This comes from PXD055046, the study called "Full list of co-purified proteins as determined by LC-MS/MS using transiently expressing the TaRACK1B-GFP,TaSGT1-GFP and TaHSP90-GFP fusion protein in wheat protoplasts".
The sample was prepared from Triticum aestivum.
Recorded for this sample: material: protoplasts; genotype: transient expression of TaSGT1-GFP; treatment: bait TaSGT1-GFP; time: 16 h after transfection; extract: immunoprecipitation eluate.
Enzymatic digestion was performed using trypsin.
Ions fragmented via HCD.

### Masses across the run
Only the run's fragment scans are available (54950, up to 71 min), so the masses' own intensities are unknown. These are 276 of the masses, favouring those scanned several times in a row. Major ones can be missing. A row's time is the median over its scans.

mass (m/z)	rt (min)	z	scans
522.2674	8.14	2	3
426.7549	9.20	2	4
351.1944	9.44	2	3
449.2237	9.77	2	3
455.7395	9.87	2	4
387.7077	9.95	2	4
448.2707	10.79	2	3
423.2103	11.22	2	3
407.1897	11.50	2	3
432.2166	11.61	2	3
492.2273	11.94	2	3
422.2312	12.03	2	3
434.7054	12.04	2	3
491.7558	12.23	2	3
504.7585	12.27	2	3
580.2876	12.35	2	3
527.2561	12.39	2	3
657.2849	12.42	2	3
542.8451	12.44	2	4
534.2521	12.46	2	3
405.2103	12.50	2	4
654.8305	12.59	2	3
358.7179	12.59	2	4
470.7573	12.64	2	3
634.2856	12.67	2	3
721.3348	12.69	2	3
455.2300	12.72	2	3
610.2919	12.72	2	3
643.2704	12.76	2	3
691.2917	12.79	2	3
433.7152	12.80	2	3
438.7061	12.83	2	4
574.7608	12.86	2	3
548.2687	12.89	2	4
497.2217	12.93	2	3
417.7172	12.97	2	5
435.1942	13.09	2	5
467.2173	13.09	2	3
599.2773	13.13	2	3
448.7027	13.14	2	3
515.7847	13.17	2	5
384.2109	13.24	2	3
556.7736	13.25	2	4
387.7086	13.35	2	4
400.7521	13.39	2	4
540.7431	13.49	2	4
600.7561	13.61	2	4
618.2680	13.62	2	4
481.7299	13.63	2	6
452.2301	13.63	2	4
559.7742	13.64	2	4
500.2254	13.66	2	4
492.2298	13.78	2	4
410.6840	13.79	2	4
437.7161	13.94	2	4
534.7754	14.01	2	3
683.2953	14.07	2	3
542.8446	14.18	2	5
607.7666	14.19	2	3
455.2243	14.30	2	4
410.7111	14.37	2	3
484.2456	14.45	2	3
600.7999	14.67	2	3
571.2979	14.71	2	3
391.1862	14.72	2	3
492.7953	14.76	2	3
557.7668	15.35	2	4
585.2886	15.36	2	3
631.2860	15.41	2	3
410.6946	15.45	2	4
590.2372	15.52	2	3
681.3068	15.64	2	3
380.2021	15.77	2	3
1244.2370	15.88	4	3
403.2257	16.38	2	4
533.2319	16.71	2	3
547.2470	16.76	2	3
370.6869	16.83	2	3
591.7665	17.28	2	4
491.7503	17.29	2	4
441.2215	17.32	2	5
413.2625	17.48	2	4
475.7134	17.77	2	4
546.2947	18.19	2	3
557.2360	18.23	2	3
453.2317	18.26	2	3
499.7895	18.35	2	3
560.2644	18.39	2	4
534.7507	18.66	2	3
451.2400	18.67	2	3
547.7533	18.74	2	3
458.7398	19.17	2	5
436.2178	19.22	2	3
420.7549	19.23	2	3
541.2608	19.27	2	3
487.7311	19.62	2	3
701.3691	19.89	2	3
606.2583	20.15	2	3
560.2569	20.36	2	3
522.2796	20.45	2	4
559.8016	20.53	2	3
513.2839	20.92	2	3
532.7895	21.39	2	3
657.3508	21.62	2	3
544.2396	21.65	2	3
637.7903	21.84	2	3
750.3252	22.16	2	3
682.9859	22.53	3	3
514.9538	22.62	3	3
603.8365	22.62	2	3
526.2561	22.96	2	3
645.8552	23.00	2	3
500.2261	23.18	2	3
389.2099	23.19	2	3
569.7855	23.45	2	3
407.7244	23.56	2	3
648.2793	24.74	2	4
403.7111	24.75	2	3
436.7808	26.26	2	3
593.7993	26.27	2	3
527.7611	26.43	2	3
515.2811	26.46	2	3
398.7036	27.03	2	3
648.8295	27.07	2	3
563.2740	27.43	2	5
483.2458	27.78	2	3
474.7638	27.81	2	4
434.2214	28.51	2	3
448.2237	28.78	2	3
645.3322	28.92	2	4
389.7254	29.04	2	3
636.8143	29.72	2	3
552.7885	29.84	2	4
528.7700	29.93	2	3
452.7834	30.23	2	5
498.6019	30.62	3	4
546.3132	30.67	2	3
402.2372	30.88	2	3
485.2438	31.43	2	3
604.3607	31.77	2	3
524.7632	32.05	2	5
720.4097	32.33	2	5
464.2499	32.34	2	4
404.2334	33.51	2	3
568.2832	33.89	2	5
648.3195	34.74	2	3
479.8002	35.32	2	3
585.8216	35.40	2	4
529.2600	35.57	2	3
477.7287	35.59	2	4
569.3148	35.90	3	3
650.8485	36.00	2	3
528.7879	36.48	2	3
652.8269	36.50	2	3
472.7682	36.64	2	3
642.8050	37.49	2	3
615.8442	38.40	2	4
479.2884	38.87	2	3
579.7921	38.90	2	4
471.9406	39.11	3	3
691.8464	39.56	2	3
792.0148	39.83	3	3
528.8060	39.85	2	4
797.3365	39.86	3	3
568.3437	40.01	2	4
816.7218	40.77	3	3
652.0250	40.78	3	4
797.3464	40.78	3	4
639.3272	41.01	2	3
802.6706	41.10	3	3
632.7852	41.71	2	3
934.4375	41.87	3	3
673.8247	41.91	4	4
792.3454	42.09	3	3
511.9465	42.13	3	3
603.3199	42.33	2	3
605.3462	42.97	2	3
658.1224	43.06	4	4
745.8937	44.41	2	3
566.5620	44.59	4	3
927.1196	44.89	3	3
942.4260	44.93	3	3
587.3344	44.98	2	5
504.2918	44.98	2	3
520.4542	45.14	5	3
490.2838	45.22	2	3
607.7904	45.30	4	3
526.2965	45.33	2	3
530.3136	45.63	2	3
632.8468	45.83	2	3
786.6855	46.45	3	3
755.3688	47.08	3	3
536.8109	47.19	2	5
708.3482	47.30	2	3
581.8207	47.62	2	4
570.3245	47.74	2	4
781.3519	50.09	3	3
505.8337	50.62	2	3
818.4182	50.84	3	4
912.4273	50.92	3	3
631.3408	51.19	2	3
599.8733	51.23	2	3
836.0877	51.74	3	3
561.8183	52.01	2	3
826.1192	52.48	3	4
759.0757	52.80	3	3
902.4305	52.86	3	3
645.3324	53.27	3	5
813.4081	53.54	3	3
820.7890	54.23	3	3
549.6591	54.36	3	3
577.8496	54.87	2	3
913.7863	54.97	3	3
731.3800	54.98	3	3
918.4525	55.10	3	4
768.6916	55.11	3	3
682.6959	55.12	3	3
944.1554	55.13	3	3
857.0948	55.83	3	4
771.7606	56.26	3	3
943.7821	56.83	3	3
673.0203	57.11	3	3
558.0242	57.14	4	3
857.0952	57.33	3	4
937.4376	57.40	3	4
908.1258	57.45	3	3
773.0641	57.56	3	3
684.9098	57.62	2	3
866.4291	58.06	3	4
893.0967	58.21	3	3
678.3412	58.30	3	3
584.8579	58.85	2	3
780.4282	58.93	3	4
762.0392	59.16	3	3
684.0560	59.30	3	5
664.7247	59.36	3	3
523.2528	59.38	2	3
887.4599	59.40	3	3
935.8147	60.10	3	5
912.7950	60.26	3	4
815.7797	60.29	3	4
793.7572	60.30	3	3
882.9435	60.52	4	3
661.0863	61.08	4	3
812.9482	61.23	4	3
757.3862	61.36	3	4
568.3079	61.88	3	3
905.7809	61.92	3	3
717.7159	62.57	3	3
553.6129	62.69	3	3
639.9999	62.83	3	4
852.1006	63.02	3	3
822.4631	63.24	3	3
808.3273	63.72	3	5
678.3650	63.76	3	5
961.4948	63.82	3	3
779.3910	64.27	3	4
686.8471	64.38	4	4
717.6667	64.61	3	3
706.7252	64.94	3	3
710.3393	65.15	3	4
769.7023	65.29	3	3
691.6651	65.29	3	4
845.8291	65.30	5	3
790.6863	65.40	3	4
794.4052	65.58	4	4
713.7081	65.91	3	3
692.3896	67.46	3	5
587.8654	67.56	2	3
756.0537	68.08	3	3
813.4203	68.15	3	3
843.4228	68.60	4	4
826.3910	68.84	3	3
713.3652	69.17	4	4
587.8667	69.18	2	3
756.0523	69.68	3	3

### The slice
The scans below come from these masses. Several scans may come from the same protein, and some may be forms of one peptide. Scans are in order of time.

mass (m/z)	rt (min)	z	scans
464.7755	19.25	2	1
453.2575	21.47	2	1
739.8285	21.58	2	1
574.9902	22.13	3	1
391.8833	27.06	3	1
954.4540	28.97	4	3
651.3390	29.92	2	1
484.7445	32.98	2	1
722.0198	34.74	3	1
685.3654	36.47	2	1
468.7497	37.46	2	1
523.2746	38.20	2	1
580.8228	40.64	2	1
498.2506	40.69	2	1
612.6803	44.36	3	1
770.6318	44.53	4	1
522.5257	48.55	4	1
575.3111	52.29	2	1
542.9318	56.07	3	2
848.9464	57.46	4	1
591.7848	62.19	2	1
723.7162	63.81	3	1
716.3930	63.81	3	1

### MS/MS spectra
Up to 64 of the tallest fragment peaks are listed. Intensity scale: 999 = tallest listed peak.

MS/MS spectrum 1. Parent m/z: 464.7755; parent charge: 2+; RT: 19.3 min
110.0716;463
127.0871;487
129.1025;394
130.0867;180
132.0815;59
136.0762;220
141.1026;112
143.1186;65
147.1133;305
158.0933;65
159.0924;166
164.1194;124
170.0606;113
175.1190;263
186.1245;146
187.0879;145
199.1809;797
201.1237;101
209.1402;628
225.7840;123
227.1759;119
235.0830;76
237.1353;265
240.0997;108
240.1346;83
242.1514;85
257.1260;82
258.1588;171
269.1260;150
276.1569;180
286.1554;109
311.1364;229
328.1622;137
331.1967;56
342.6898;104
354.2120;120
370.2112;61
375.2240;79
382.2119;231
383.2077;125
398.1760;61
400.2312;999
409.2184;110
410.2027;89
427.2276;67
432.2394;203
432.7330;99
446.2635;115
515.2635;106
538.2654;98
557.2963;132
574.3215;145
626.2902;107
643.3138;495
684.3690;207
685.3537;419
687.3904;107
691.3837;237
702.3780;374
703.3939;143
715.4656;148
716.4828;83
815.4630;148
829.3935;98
Proposed sequence: IIQQAVEK (98%)
Source protein: NAD(P)H-quinone oxidoreductase subunit H, chloroplastic (ndhH, Q95H42)
Fragment annotation: y1 147.1133, y2 276.1569, y3 375.2240, y4 446.2635, y5 574.3215, y6 702.3780, y7 815.4630, b2 227.1759, y1-H2O 129.1025, y1-NH3 130.0867, y5-NH3 557.2963, y6-H2O 684.3690, y6-NH3 685.3537, y6-H2O^2 342.6898, a2 199.1809, QQA internal 328.1622, IQQ internal 370.2112

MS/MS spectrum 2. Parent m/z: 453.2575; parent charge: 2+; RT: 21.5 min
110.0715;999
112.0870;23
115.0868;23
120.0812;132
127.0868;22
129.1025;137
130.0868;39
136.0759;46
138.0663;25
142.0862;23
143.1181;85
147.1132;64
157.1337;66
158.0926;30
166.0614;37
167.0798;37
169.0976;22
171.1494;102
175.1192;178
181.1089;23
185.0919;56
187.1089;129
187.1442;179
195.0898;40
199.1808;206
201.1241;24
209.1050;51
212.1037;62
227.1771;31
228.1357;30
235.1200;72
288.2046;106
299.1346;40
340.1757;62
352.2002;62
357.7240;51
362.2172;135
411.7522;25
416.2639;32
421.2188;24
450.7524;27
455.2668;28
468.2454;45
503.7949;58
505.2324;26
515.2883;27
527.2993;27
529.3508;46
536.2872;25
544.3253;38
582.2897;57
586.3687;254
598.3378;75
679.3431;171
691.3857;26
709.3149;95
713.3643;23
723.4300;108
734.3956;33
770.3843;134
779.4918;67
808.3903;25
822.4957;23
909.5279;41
Proposed sequence: LIPNSYAK (75%); alternatively other (25%)
Source protein: TFIIB-type domain-containing protein (LOC543374, A0A1D5Z480), if the peptide is right
Fragment annotation: y1 147.1132, y4 468.2454, y5 582.2897, y6 679.3431, y6^2 340.1757, b2 227.1771, y1-H2O 129.1025, y1-NH3 130.0868, y2-NH3 201.1241, a2 199.1808, imm. Y 136.0759

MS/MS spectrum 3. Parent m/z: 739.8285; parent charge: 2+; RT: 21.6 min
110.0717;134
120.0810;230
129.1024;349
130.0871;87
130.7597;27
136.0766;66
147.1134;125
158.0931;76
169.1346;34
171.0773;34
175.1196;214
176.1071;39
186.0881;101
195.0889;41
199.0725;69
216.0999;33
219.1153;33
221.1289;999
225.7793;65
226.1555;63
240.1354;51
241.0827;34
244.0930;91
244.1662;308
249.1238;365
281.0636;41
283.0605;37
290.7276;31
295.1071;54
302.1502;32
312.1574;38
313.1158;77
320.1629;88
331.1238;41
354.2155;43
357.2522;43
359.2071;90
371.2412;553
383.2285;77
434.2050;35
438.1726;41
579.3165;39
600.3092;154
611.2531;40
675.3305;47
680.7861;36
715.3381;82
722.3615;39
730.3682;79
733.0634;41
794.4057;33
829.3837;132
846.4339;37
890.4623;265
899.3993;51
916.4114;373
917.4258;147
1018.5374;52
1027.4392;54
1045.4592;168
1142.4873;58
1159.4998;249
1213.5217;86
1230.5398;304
Proposed sequence: TFANESNDNDPVR (99%)
Source protein: TFIIB-type domain-containing protein (LOC543374, A0A1D5Z480)
Fragment annotation: y1 175.1196, y3 371.2412, y5 600.3092, y6 715.3381, y7 829.3837, y8 916.4114, y9 1045.4592, y10 1159.4998, y11 1230.5398, b2 249.1238, b3 320.1629, b4 434.2050, y1-NH3 158.0931, y3-NH3 354.2155, y9-H2O 1027.4392, y11-NH3 1213.5217, b3-H2O 302.1502, a2 221.1289, AN internal 186.0881, NE-CO internal 216.0999, FA internal 219.1153, NE internal 244.0930, DPV internal 312.1574, NES-H2O internal 313.1158, NES internal 331.1238, imm. F 120.0810

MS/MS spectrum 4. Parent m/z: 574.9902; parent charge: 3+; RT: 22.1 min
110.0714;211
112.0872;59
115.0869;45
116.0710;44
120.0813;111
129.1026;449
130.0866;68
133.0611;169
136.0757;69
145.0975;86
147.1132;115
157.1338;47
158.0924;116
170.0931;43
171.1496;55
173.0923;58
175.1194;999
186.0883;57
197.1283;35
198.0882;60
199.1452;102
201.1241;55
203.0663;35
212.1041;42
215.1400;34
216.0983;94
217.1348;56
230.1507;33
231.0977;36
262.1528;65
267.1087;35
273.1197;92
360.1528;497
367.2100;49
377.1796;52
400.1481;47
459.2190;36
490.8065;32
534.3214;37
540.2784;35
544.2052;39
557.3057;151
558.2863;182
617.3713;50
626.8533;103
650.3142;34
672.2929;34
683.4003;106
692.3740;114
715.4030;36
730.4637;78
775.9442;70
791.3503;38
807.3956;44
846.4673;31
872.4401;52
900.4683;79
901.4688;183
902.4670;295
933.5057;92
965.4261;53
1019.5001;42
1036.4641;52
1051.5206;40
Proposed sequence: unidentified

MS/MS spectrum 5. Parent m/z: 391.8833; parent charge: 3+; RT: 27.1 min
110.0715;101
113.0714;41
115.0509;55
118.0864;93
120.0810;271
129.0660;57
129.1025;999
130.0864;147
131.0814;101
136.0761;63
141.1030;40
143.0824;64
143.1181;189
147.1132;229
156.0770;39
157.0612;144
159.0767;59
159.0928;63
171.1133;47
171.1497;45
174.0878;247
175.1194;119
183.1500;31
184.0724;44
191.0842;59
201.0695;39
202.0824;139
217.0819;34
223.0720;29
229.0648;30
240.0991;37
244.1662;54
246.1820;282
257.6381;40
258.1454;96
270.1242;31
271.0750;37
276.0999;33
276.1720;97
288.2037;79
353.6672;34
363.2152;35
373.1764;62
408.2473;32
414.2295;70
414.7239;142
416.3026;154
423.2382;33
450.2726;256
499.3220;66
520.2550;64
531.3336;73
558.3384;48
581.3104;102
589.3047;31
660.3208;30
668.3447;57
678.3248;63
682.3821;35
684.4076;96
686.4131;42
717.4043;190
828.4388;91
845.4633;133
Proposed sequence: ASGIQWDLRK (60%); alternatively ASGLQWDLRK (35%)
Source protein: NAD(P)H-quinone oxidoreductase subunit H, chloroplastic (ndhH, Q95H42)
Fragment annotation under the best match: y1 147.1132, y3 416.3026, y4 531.3336, y5 717.4043, y6 845.4633, y6^2 423.2382, b2 159.0767, y1-H2O 129.1025, y1-NH3 130.0864, y6-NH3 828.4388, y6-H2O^2 414.2295, y6-NH3^2 414.7239, a2 131.0814, SGI internal 258.1454, imm. W 159.0928

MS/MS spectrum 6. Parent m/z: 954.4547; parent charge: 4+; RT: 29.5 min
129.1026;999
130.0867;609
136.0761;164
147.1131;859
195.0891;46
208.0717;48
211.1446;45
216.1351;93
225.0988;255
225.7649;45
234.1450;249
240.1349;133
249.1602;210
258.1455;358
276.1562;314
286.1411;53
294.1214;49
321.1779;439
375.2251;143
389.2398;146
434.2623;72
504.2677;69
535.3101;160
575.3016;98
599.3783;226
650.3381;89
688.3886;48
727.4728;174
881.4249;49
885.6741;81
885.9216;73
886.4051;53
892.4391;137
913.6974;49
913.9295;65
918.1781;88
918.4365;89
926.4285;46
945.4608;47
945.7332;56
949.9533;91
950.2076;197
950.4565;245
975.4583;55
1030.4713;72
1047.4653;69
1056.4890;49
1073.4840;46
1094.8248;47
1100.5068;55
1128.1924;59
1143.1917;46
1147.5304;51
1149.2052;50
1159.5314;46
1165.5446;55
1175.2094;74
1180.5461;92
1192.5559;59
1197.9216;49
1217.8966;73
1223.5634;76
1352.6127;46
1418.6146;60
Proposed sequence: unidentified

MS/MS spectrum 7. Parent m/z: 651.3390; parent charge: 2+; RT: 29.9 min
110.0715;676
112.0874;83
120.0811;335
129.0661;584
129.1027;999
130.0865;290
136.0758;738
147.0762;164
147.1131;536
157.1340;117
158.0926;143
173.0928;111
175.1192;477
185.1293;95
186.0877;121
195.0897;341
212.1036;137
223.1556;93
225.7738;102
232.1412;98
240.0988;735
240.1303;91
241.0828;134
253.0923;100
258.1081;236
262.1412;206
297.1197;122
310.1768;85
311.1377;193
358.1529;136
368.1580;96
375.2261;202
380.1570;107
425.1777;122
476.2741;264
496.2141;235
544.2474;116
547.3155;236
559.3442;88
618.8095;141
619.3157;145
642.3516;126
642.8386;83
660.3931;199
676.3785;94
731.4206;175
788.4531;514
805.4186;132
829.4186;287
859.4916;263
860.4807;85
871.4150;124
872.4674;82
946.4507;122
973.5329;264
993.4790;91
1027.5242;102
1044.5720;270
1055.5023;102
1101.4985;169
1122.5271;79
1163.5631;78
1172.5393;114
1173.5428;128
Proposed sequence: EQANAGALATLDK (99%)
Source protein: Charged multivesicular body protein 4b (LOC123111589, A0A3B6LJ55)
Fragment annotation: y1 147.1131, y2 262.1412, y3 375.2261, y4 476.2741, y5 547.3155, y6 660.3931, y7 731.4206, y8 788.4531, y9 859.4916, y10 973.5329, y11 1044.5720, b2 258.1081, y1-H2O 129.1027, y1-NH3 130.0865, b2-H2O 240.0988, b2-NH3 241.0828, b3-H2O 311.1377, b4-H2O 425.1777, b5-H2O 496.2141

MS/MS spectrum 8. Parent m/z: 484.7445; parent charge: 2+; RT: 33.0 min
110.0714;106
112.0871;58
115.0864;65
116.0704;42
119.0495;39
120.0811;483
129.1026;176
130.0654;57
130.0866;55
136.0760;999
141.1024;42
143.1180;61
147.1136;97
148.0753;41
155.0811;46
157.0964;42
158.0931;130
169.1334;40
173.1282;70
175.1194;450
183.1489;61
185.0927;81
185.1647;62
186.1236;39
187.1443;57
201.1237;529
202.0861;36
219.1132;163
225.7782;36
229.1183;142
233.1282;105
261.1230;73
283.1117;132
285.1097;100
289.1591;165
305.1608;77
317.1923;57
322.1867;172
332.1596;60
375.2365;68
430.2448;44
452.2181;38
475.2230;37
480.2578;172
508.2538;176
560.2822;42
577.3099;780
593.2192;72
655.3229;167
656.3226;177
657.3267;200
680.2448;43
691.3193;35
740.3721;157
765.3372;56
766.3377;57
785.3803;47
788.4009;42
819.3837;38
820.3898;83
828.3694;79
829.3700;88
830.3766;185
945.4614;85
Proposed sequence: DLYPYAAR (85%); alternatively other (15%)
Source protein: TFIIB-type domain-containing protein (LOC543374, A0A1D5Z480)
Fragment annotation: y1 175.1194, y3 317.1923, y4 480.2578, y5 577.3099, y5^2 289.1591, y6 740.3721, b2 229.1183, y1-NH3 158.0931, y5-NH3 560.2822, a2 201.1237, YP-CO internal 233.1282, YP internal 261.1230, PYA internal 332.1596, imm. R-NH3 112.0871, imm. Y 136.0760

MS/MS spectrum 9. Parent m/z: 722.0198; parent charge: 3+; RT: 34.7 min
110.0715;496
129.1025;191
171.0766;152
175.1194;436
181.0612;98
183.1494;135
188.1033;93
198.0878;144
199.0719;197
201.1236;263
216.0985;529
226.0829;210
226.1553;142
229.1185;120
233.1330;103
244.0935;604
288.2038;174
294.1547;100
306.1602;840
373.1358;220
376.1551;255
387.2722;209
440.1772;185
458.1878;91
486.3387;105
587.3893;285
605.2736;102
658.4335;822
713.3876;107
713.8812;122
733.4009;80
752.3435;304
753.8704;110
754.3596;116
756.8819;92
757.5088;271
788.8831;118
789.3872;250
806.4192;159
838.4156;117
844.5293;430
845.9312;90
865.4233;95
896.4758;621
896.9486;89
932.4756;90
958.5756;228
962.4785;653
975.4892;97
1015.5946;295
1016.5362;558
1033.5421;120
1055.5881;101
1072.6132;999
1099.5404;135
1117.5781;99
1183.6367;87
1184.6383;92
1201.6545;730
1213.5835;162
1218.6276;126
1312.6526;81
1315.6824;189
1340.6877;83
Proposed sequence: DLM(ox)IVNM(ox)GPQHPSMHGVLR (99%)
Source protein: NAD(P)H-quinone oxidoreductase subunit H, chloroplastic (ndhH, Q95H42)
Fragment annotation: y1 175.1194, y2 288.2038, y3 387.2722, y8 896.4758, y9 1033.5421, y12 1315.6824, y14^2 788.8831, y15^2 838.4156, b2 229.1185, b3 376.1551, y14-CH4SO^2 756.8819, y15-CH4SO^2 806.4192, a2 201.1236, HGV internal 294.1547, imm. H 110.0715
Probably co-isolated: NEEGGNSVATVVLR [z=2] - b2 244.0935, b3 373.1358, y4 486.3387, y5 587.3893, y8 844.5293, y9 958.5756, y10 1015.5946, y11 1072.6132, y12 1201.6545

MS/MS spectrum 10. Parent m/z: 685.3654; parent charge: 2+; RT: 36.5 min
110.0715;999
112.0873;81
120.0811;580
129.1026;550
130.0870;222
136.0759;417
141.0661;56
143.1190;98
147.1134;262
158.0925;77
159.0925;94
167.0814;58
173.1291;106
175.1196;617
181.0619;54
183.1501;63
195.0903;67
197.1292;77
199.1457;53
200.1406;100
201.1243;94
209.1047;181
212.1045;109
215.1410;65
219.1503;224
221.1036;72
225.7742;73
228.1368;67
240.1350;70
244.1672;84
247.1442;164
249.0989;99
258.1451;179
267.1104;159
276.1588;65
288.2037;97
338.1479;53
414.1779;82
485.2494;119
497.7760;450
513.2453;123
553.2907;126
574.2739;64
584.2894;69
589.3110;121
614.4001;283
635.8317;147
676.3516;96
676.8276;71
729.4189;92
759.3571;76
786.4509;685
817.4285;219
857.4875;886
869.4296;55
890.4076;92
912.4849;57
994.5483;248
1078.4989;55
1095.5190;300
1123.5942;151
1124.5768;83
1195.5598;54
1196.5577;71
Proposed sequence: VFEHAGDLVNIR (99%)
Source protein: AP-4 complex subunit epsilon (CFC21_037539, A0A9R1JQ46)
Fragment annotation: y1 175.1196, y2 288.2037, y5 614.4001, y6 729.4189, y7 786.4509, y8 857.4875, y9 994.5483, y9^2 497.7760, y10 1123.5942, y11^2 635.8317, b2 247.1442, b4 513.2453, b5 584.2894, b8 869.4296, y1-NH3 158.0925, y10-H2O^2 553.2907, b11-H2O^2 589.3110, a2 219.1503, a4 485.2494, prec-H2O^2 676.3516, NI-CO internal 200.1406, HA internal 209.1047, NI internal 228.1368, EH-H2O internal 249.0989, EH internal 267.1104, EHA internal 338.1479, FEH internal 414.1779, imm. H 110.0715, imm. R-NH3 112.0873, imm. F 120.0811

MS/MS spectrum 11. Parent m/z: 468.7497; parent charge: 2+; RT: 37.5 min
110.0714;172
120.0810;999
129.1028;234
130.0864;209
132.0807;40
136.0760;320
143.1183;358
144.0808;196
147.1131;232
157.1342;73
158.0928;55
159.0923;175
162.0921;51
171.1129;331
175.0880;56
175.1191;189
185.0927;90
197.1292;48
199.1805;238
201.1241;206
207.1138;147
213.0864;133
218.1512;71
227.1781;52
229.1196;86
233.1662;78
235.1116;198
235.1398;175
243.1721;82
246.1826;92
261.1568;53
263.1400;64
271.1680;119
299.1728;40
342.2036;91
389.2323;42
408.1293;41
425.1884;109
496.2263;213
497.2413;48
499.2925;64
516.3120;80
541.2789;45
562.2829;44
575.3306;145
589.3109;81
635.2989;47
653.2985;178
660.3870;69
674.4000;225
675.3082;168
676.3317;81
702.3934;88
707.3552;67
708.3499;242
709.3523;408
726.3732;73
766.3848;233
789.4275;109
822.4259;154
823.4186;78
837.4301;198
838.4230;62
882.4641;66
Proposed sequence: FSWQGIAK (80%); alternatively other (20%)
Source protein: 5'-3' exoribonuclease (CFC21_037127, A0A9R1F9N5), if the peptide is right
Fragment annotation: y1 147.1131, y2 218.1512, y5 516.3120, y6 702.3934, y7 789.4275, b2 235.1116, y1-H2O 129.1028, y1-NH3 130.0864, y2-NH3 201.1241, y5-NH3 499.2925, a2 207.1138, QGI internal 299.1728, imm. F 120.0810, imm. W 159.0923

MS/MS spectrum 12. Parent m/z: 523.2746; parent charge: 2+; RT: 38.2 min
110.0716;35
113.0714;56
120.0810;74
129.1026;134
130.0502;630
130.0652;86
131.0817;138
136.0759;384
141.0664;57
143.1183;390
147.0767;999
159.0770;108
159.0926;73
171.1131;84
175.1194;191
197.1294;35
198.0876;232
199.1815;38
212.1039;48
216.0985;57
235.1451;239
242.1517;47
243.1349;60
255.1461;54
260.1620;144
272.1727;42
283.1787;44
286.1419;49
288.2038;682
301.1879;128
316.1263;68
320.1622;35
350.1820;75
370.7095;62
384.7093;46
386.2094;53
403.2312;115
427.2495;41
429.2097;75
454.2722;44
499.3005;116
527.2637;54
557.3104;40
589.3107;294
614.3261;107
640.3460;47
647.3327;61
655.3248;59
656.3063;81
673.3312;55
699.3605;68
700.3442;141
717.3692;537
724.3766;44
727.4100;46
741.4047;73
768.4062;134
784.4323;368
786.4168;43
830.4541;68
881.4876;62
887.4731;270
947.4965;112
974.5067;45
Proposed sequence: ASGIQWDLR (65%); alternatively ASGLQWDLR (35%)
Source protein: NAD(P)H-quinone oxidoreductase subunit H, chloroplastic (ndhH, Q95H42)
Fragment annotation under the best match: y1 175.1194, y2 288.2038, y3 403.2312, y4 589.3107, y5 717.3692, y6 830.4541, y7 887.4731, y8 974.5067, b2 159.0770, b3 216.0985, y5-H2O 699.3605, y5-NH3 700.3442, y5-H2O^2 350.1820, b2-H2O 141.0664, b3-H2O 198.0876, a2 131.0817, imm. W 159.0926

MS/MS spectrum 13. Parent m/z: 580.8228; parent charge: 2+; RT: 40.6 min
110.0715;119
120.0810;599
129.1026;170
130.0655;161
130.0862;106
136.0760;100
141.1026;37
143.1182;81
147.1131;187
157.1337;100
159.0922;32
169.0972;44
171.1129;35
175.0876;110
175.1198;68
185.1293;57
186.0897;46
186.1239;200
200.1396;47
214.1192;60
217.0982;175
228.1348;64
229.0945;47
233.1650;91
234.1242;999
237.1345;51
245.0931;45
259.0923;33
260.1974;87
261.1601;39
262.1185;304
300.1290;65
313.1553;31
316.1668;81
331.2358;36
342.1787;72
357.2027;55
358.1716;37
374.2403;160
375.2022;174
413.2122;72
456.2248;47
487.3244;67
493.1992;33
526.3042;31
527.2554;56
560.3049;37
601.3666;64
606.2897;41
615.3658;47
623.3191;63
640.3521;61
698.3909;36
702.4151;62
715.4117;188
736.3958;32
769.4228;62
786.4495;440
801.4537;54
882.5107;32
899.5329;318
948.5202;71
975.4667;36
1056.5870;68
Proposed sequence: NFLANNLNIK (99%)
Source protein: Ribulose bisphosphate carboxylase/oxygenase activase, chloroplastic (LOC123054847, A0A3B6DPB7)
Fragment annotation: y1 147.1131, y2 260.1974, y3 374.2403, y4 487.3244, y5 601.3666, y6 715.4117, y7 786.4495, y8 899.5329, b2 262.1185, b3 375.2022, y1-H2O 129.1026, y1-NH3 130.0862, y6-NH3 698.3909, y7-NH3 769.4228, y8-NH3 882.5107, b2-NH3 245.0931, a2 234.1242, LA-CO internal 157.1337, LA internal 185.1293, AN internal 186.0897, NL-CO internal 200.1396, NL internal 228.1348, NN internal 229.0945, FL-CO internal 233.1650, FL internal 261.1601, ANN internal 300.1290, NNL internal 342.1787, LANN internal 413.2122, imm. F 120.0810

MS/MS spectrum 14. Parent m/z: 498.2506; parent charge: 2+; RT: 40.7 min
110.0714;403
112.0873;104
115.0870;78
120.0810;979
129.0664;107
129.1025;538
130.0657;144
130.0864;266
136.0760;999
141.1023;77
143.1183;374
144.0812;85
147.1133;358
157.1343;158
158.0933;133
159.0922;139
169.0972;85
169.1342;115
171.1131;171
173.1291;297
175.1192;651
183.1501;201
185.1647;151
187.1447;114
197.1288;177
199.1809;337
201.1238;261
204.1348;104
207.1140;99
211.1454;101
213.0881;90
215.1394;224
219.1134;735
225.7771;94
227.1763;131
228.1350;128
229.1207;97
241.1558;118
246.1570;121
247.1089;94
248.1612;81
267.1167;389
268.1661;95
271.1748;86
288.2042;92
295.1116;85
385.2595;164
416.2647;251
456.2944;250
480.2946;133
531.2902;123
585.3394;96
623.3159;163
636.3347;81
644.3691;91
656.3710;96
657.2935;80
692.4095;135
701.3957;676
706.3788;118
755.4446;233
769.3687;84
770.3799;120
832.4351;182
Proposed sequence: YMGIDALGR (98%)
Source protein: AP-4 complex subunit epsilon (CFC21_037539, A0A9R1JQ46)
Fragment annotation: y1 175.1192, y4 416.2647, y5 531.2902, y6 644.3691, y7 701.3957, y8 832.4351, b2 295.1116, y1-NH3 158.0933, a2 267.1167, imm. R-NH3 112.0873, imm. Y 136.0760

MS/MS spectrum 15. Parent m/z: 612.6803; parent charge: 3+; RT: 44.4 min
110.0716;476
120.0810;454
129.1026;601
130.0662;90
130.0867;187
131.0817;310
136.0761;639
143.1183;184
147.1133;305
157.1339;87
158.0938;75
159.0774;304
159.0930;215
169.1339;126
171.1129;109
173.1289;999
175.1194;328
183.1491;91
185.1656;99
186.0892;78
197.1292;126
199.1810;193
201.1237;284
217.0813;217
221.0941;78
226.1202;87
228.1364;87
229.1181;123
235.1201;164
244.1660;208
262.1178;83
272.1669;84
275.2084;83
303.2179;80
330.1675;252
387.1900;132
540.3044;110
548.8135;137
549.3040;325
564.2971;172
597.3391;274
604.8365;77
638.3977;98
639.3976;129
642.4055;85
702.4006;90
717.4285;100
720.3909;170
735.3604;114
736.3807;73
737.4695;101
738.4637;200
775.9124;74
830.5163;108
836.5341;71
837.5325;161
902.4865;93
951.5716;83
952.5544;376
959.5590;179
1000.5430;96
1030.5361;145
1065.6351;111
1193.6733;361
Proposed sequence: SISELIPHEIATIEKR (95%)
Source protein: Clathrin light chain (CFC21_020406, A0A9R1E7I7)
Fragment annotation: y1 175.1194, y2 303.2179, y6 717.4285, y7 830.5163, y8 959.5590, y9^2 548.8135, y10 1193.6733, y10^2 597.3391, b2 201.1237, y1-NH3 158.0938, y9-NH3^2 540.3044, a2 173.1289, ISE internal 330.1675, imm. H 110.0716

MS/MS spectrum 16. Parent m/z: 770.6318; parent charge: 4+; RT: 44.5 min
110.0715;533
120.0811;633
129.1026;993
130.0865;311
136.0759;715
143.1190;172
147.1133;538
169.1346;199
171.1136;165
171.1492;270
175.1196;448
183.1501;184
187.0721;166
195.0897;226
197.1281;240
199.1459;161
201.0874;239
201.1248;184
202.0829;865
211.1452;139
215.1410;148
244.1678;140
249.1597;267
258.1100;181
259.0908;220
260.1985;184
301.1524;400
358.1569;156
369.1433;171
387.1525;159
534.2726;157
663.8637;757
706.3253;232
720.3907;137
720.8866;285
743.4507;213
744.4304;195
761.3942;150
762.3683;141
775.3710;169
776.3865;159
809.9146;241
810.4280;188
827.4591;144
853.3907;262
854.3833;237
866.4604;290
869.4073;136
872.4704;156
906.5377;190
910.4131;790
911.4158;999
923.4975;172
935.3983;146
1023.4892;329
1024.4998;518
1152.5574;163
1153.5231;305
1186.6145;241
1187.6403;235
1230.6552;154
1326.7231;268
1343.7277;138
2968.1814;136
Proposed sequence: SNVVDDM(ox)VSSNAILYEPGEHPDHVVVIK (90%)
Fragment annotation: y1 147.1133, y2 260.1985, y8 906.5377, y12 1326.7231, y12^2 663.8637, y14^2 809.9146, y15^2 866.4604, b2 202.0829, b3 301.1524, y1-H2O 129.1026, y1-NH3 130.0865, imm. H 110.0715, imm. Y 136.0759
Probably co-isolated: EGAEELGFEEMAAR [z=2] - y1 175.1196, b2 187.0721, b3 258.1100, b4 387.1525, y6 706.3253, y7 853.3907, y8 910.4131, y9 1023.4892

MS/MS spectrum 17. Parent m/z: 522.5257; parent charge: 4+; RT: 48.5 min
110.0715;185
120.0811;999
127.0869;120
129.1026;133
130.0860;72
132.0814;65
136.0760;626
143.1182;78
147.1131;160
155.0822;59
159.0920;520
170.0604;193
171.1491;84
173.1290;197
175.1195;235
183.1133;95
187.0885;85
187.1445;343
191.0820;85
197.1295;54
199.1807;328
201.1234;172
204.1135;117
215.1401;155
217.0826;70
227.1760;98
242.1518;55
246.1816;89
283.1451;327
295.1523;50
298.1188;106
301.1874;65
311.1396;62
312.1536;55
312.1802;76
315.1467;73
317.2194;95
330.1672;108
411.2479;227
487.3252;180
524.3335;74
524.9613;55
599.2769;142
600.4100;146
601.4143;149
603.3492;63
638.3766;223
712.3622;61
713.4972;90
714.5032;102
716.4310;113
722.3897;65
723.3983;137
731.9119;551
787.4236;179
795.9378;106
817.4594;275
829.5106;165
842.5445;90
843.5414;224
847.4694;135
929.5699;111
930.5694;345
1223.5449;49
Proposed sequence: FYWQPTREDIINIVHR (99%)
Source protein: Ribulose bisphosphate carboxylase/oxygenase activase, chloroplastic (LOC123054847, A0A3B6DPB7)
Fragment annotation: y1 175.1195, y2 312.1802, y3 411.2479, y4 524.3335, y5 638.3766, y12^2 731.9119, y13^2 795.9378, b2 311.1396, b9 1223.5449, y2-NH3 295.1523, y12-NH3^2 723.3983, y13-NH3^2 787.4236, a2 283.1451, II-CO internal 199.1807, II internal 227.1760, WQ internal 315.1467, PTRED internal 599.2769, PTREDI internal 712.3622, imm. H 110.0715, imm. F 120.0811, imm. Y 136.0760, imm. W 159.0920
Probably co-isolated: LSELLGIAVK [z=2] - y1 147.1131, b2 201.1234, y2 246.1816, y3 317.2194, b3 330.1672, y5 487.3252, y6 600.4100, y7 713.4972, y9 929.5699

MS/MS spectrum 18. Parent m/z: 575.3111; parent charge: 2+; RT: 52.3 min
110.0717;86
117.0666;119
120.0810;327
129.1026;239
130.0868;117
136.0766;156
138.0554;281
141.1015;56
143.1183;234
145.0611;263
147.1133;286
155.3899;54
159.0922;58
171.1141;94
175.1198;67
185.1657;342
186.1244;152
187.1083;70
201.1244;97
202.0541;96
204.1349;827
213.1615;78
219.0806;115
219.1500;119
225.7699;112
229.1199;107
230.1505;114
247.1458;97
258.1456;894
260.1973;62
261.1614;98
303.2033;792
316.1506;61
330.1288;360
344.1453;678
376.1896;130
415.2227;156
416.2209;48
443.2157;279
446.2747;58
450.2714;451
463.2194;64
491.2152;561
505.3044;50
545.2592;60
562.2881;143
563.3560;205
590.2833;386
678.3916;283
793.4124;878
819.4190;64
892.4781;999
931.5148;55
Proposed sequence: SGIVDDLFVGK (99%)
Source protein: Ribulose bisphosphate carboxylase/oxygenase activase, chloroplastic (LOC123054847, A0A3B6DPB7)
Fragment annotation: y1 147.1133, y2 204.1349, y3 303.2033, y4 450.2714, y5 563.3560, y7 793.4124, y8 892.4781, b2 145.0611, b3 258.1456, y1-H2O 129.1026, y1-NH3 130.0868, y2-H2O 186.1244, y2-NH3 187.1083, a2 117.0666, a3 230.1505, GI-CO internal 143.1183, GI internal 171.1141, IV-CO internal 185.1657, DL-CO internal 201.1244, IV internal 213.1615, FV-CO internal 219.1500, DL internal 229.1199, FV internal 247.1458, LF internal 261.1614, VDD internal 330.1288, DDL internal 344.1453, DLF internal 376.1896, IVDD internal 443.2157, DDLF internal 491.2152, imm. F 120.0810

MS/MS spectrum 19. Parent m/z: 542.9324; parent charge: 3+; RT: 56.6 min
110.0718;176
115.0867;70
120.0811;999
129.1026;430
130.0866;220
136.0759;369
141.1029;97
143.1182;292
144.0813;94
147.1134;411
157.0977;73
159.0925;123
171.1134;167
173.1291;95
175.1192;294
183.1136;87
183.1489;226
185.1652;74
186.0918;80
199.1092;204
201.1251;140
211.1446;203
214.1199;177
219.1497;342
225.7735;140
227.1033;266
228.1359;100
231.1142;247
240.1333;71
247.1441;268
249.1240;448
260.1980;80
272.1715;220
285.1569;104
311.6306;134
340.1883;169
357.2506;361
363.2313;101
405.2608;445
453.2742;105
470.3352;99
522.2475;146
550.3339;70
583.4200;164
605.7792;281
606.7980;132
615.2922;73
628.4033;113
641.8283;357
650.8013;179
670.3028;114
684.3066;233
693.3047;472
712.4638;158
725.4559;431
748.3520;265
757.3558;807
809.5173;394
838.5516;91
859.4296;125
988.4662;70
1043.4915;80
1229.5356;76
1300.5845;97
Proposed sequence: none found

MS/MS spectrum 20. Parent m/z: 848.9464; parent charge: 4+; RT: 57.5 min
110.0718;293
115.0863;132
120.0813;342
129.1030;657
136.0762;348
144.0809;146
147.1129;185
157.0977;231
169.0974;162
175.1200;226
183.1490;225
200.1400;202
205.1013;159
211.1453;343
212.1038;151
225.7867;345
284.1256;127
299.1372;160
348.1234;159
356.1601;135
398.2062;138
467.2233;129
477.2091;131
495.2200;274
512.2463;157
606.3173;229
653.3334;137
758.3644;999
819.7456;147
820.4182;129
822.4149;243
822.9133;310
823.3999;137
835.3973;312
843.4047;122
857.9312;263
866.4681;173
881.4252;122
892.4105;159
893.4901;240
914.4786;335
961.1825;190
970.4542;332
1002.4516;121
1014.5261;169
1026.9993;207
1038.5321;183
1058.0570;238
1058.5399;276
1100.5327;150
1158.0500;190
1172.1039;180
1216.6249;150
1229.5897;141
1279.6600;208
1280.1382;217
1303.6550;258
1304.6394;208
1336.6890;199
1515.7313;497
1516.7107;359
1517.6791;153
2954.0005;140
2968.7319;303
Proposed sequence: VGGPSNPLLTDGGLSTVIAKPN(deam)GAHGDFLSSSLGR (85%); alternatively other (15%)
Source protein: TFIIB-type domain-containing protein (LOC543374, A0A1D5Z480)
Fragment annotation: y1 175.1200, y6 606.3173, y8 866.4681, y10 1038.5321, y13 1303.6550, y15 1515.7313, y15^2 758.3644, y16^2 822.4149, y17^2 857.9312, y18^2 914.4786, y20^2 1014.5261, y21^2 1058.0570, y25^3 819.7456, y26^2 1279.6600, y29^3 961.1825, b2 157.0977, b5 398.2062, b6 512.2463, y12-NH3 1229.5897, b6-NH3 495.2200, a2 129.1030, PL-CO internal 183.1490, AK internal 200.1400, PL internal 211.1453, NP internal 212.1038, PSN internal 299.1372, GPSN internal 356.1601, imm. H 110.0718, imm. F 120.0813, y16^2 isotope 822.9133

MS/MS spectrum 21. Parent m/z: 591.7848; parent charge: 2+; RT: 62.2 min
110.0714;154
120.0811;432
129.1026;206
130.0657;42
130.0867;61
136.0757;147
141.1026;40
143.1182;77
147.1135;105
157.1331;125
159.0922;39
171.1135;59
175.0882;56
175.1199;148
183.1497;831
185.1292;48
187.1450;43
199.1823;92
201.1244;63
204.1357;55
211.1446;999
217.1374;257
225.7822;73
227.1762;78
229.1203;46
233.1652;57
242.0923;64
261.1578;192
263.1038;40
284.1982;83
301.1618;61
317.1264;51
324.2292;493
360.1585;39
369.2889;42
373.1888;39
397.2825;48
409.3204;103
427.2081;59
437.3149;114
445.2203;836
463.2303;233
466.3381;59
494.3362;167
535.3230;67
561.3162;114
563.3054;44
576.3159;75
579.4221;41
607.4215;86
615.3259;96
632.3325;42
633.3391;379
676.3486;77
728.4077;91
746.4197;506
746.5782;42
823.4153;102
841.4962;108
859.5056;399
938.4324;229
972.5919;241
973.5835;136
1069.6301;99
Proposed sequence: no confident match

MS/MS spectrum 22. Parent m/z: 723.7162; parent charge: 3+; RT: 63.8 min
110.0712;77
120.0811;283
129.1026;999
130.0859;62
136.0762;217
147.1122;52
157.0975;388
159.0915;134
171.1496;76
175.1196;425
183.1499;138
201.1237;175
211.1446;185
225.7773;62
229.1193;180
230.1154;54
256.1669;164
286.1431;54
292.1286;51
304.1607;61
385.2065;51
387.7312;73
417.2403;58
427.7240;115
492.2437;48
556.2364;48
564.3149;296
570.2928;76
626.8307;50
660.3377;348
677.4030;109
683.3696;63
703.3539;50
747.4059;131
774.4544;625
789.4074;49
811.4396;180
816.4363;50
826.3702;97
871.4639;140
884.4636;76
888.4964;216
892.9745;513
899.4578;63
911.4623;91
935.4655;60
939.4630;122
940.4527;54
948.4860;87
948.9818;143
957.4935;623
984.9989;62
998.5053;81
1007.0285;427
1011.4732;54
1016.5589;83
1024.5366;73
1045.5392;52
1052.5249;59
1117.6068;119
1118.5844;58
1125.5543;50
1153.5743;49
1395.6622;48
Proposed sequence: not identified

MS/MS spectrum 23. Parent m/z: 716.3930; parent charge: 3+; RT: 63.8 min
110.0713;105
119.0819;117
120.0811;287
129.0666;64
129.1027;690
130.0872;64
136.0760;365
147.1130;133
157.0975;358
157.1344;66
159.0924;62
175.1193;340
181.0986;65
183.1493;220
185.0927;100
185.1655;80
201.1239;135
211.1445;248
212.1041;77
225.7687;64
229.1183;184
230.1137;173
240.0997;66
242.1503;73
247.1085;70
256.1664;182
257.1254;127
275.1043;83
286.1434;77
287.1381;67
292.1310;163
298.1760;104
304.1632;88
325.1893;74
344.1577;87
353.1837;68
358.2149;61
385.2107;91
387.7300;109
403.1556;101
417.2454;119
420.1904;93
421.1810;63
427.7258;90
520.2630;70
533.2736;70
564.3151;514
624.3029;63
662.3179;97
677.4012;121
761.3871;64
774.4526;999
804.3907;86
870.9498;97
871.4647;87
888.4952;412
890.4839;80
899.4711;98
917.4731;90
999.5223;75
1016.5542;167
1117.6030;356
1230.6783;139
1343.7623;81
Proposed sequence: GVVEYQQLITQNPIFLER (90%)
Source protein: NAD(P)H-quinone oxidoreductase subunit H, chloroplastic (ndhH, Q95H42)
Fragment annotation: y1 175.1193, y2 304.1632, y3 417.2454, y4 564.3151, y5 677.4012, y6 774.4526, y6^2 387.7300, y7 888.4952, y8 1016.5542, y9 1117.6030, y10 1230.6783, y11 1343.7623, b2 157.0975, b3 256.1664, b4 385.2107, b7 804.3907, b8 917.4731, y2-NH3 287.1381, y7-NH3 871.4647, y8-NH3 999.5223, b8-H2O 899.4711, a2 129.1027, PI-CO internal 183.1493, VE-CO internal 201.1239, PI internal 211.1445, NP internal 212.1041, VE internal 229.1183, TQ internal 230.1137, QL internal 242.1503, QQ internal 257.1254, YQ internal 292.1310, NPI internal 325.1893, TQN internal 344.1577, PIF internal 358.2149, YQQ internal 420.1904, YQQL internal 533.2736, imm. F 120.0811, imm. Y 136.0760

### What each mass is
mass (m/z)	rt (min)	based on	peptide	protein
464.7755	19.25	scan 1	IIQQAVEK	ndhH
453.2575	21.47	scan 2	LIPNSYAK (uncertain)	TFIIB-type domain-containing protein (A0A1D5Z480), if the peptide is right
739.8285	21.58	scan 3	TFANESNDNDPVR	TFIIB-type domain-containing protein (A0A1D5Z480)
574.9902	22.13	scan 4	unknown	-
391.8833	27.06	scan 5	ASGIQWDLRK (I or L uncertain)	ndhH
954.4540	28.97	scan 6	unknown	-
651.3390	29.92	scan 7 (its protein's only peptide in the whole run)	EQANAGALATLDK	Charged multivesicular body protein 4b (A0A3B6LJ55) (rests on one peptide)
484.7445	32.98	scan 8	DLYPYAAR	TFIIB-type domain-containing protein (A0A1D5Z480)
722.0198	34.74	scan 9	DLM(ox)IVNM(ox)GPQHPSMHGVLR	ndhH
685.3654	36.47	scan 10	VFEHAGDLVNIR	AP-4 complex subunit epsilon (A0A9R1JQ46)
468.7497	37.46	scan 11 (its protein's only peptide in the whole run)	FSWQGIAK (uncertain)	5'-3' exoribonuclease (A0A9R1F9N5), if the peptide is right (rests on one peptide)
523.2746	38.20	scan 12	ASGIQWDLR (I or L uncertain)	ndhH
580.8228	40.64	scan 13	NFLANNLNIK	Ribulose bisphosphate carboxylase/oxygenase activase, chloroplastic (A0A3B6DPB7)
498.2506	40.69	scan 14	YMGIDALGR	AP-4 complex subunit epsilon (A0A9R1JQ46)
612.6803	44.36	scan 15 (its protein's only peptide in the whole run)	SISELIPHEIATIEKR	Clathrin light chain (A0A9R1E7I7) (rests on one peptide)
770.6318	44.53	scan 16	SNVVDDM(ox)VSSNAILYEPGEHPDHVVVIK	-
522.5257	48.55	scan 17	FYWQPTREDIINIVHR	Ribulose bisphosphate carboxylase/oxygenase activase, chloroplastic (A0A3B6DPB7)
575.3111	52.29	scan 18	SGIVDDLFVGK	Ribulose bisphosphate carboxylase/oxygenase activase, chloroplastic (A0A3B6DPB7)
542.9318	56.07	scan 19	unknown	-
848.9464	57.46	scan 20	VGGPSNPLLTDGGLSTVIAKPN(deam)GAHGDFLSSSLGR	TFIIB-type domain-containing protein (A0A1D5Z480)
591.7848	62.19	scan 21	unknown	-
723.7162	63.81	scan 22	unknown	-
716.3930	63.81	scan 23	GVVEYQQLITQNPIFLER	ndhH

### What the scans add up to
- Scans 1, 5, 9, 12 and 23: 5 peptides of NAD(P)H-quinone oxidoreductase subunit H, chloroplastic (ndhH, Q95H42). These scans cover residues 9-27, 185-202, 226-235 and 274-281 of its 393 residues.
- Scans 3, 8 and 20: 3 peptides of TFIIB-type domain-containing protein (LOC543374, A0A1D5Z480). These scans cover residues 46-93 and 287-294 of its 312 residues. Scan 2 may belong here too.
- Scans 10 and 14: 2 peptides of AP-4 complex subunit epsilon (CFC21_037539, A0A9R1JQ46). These scans cover residues 422-430 and 522-533 of its 1034 residues.
- Scans 13, 17 and 18: 3 peptides of Ribulose bisphosphate carboxylase/oxygenase activase, chloroplastic (LOC123054847, A0A3B6DPB7). These scans cover residues 111-121, 165-174 and 322-337 of its 444 residues.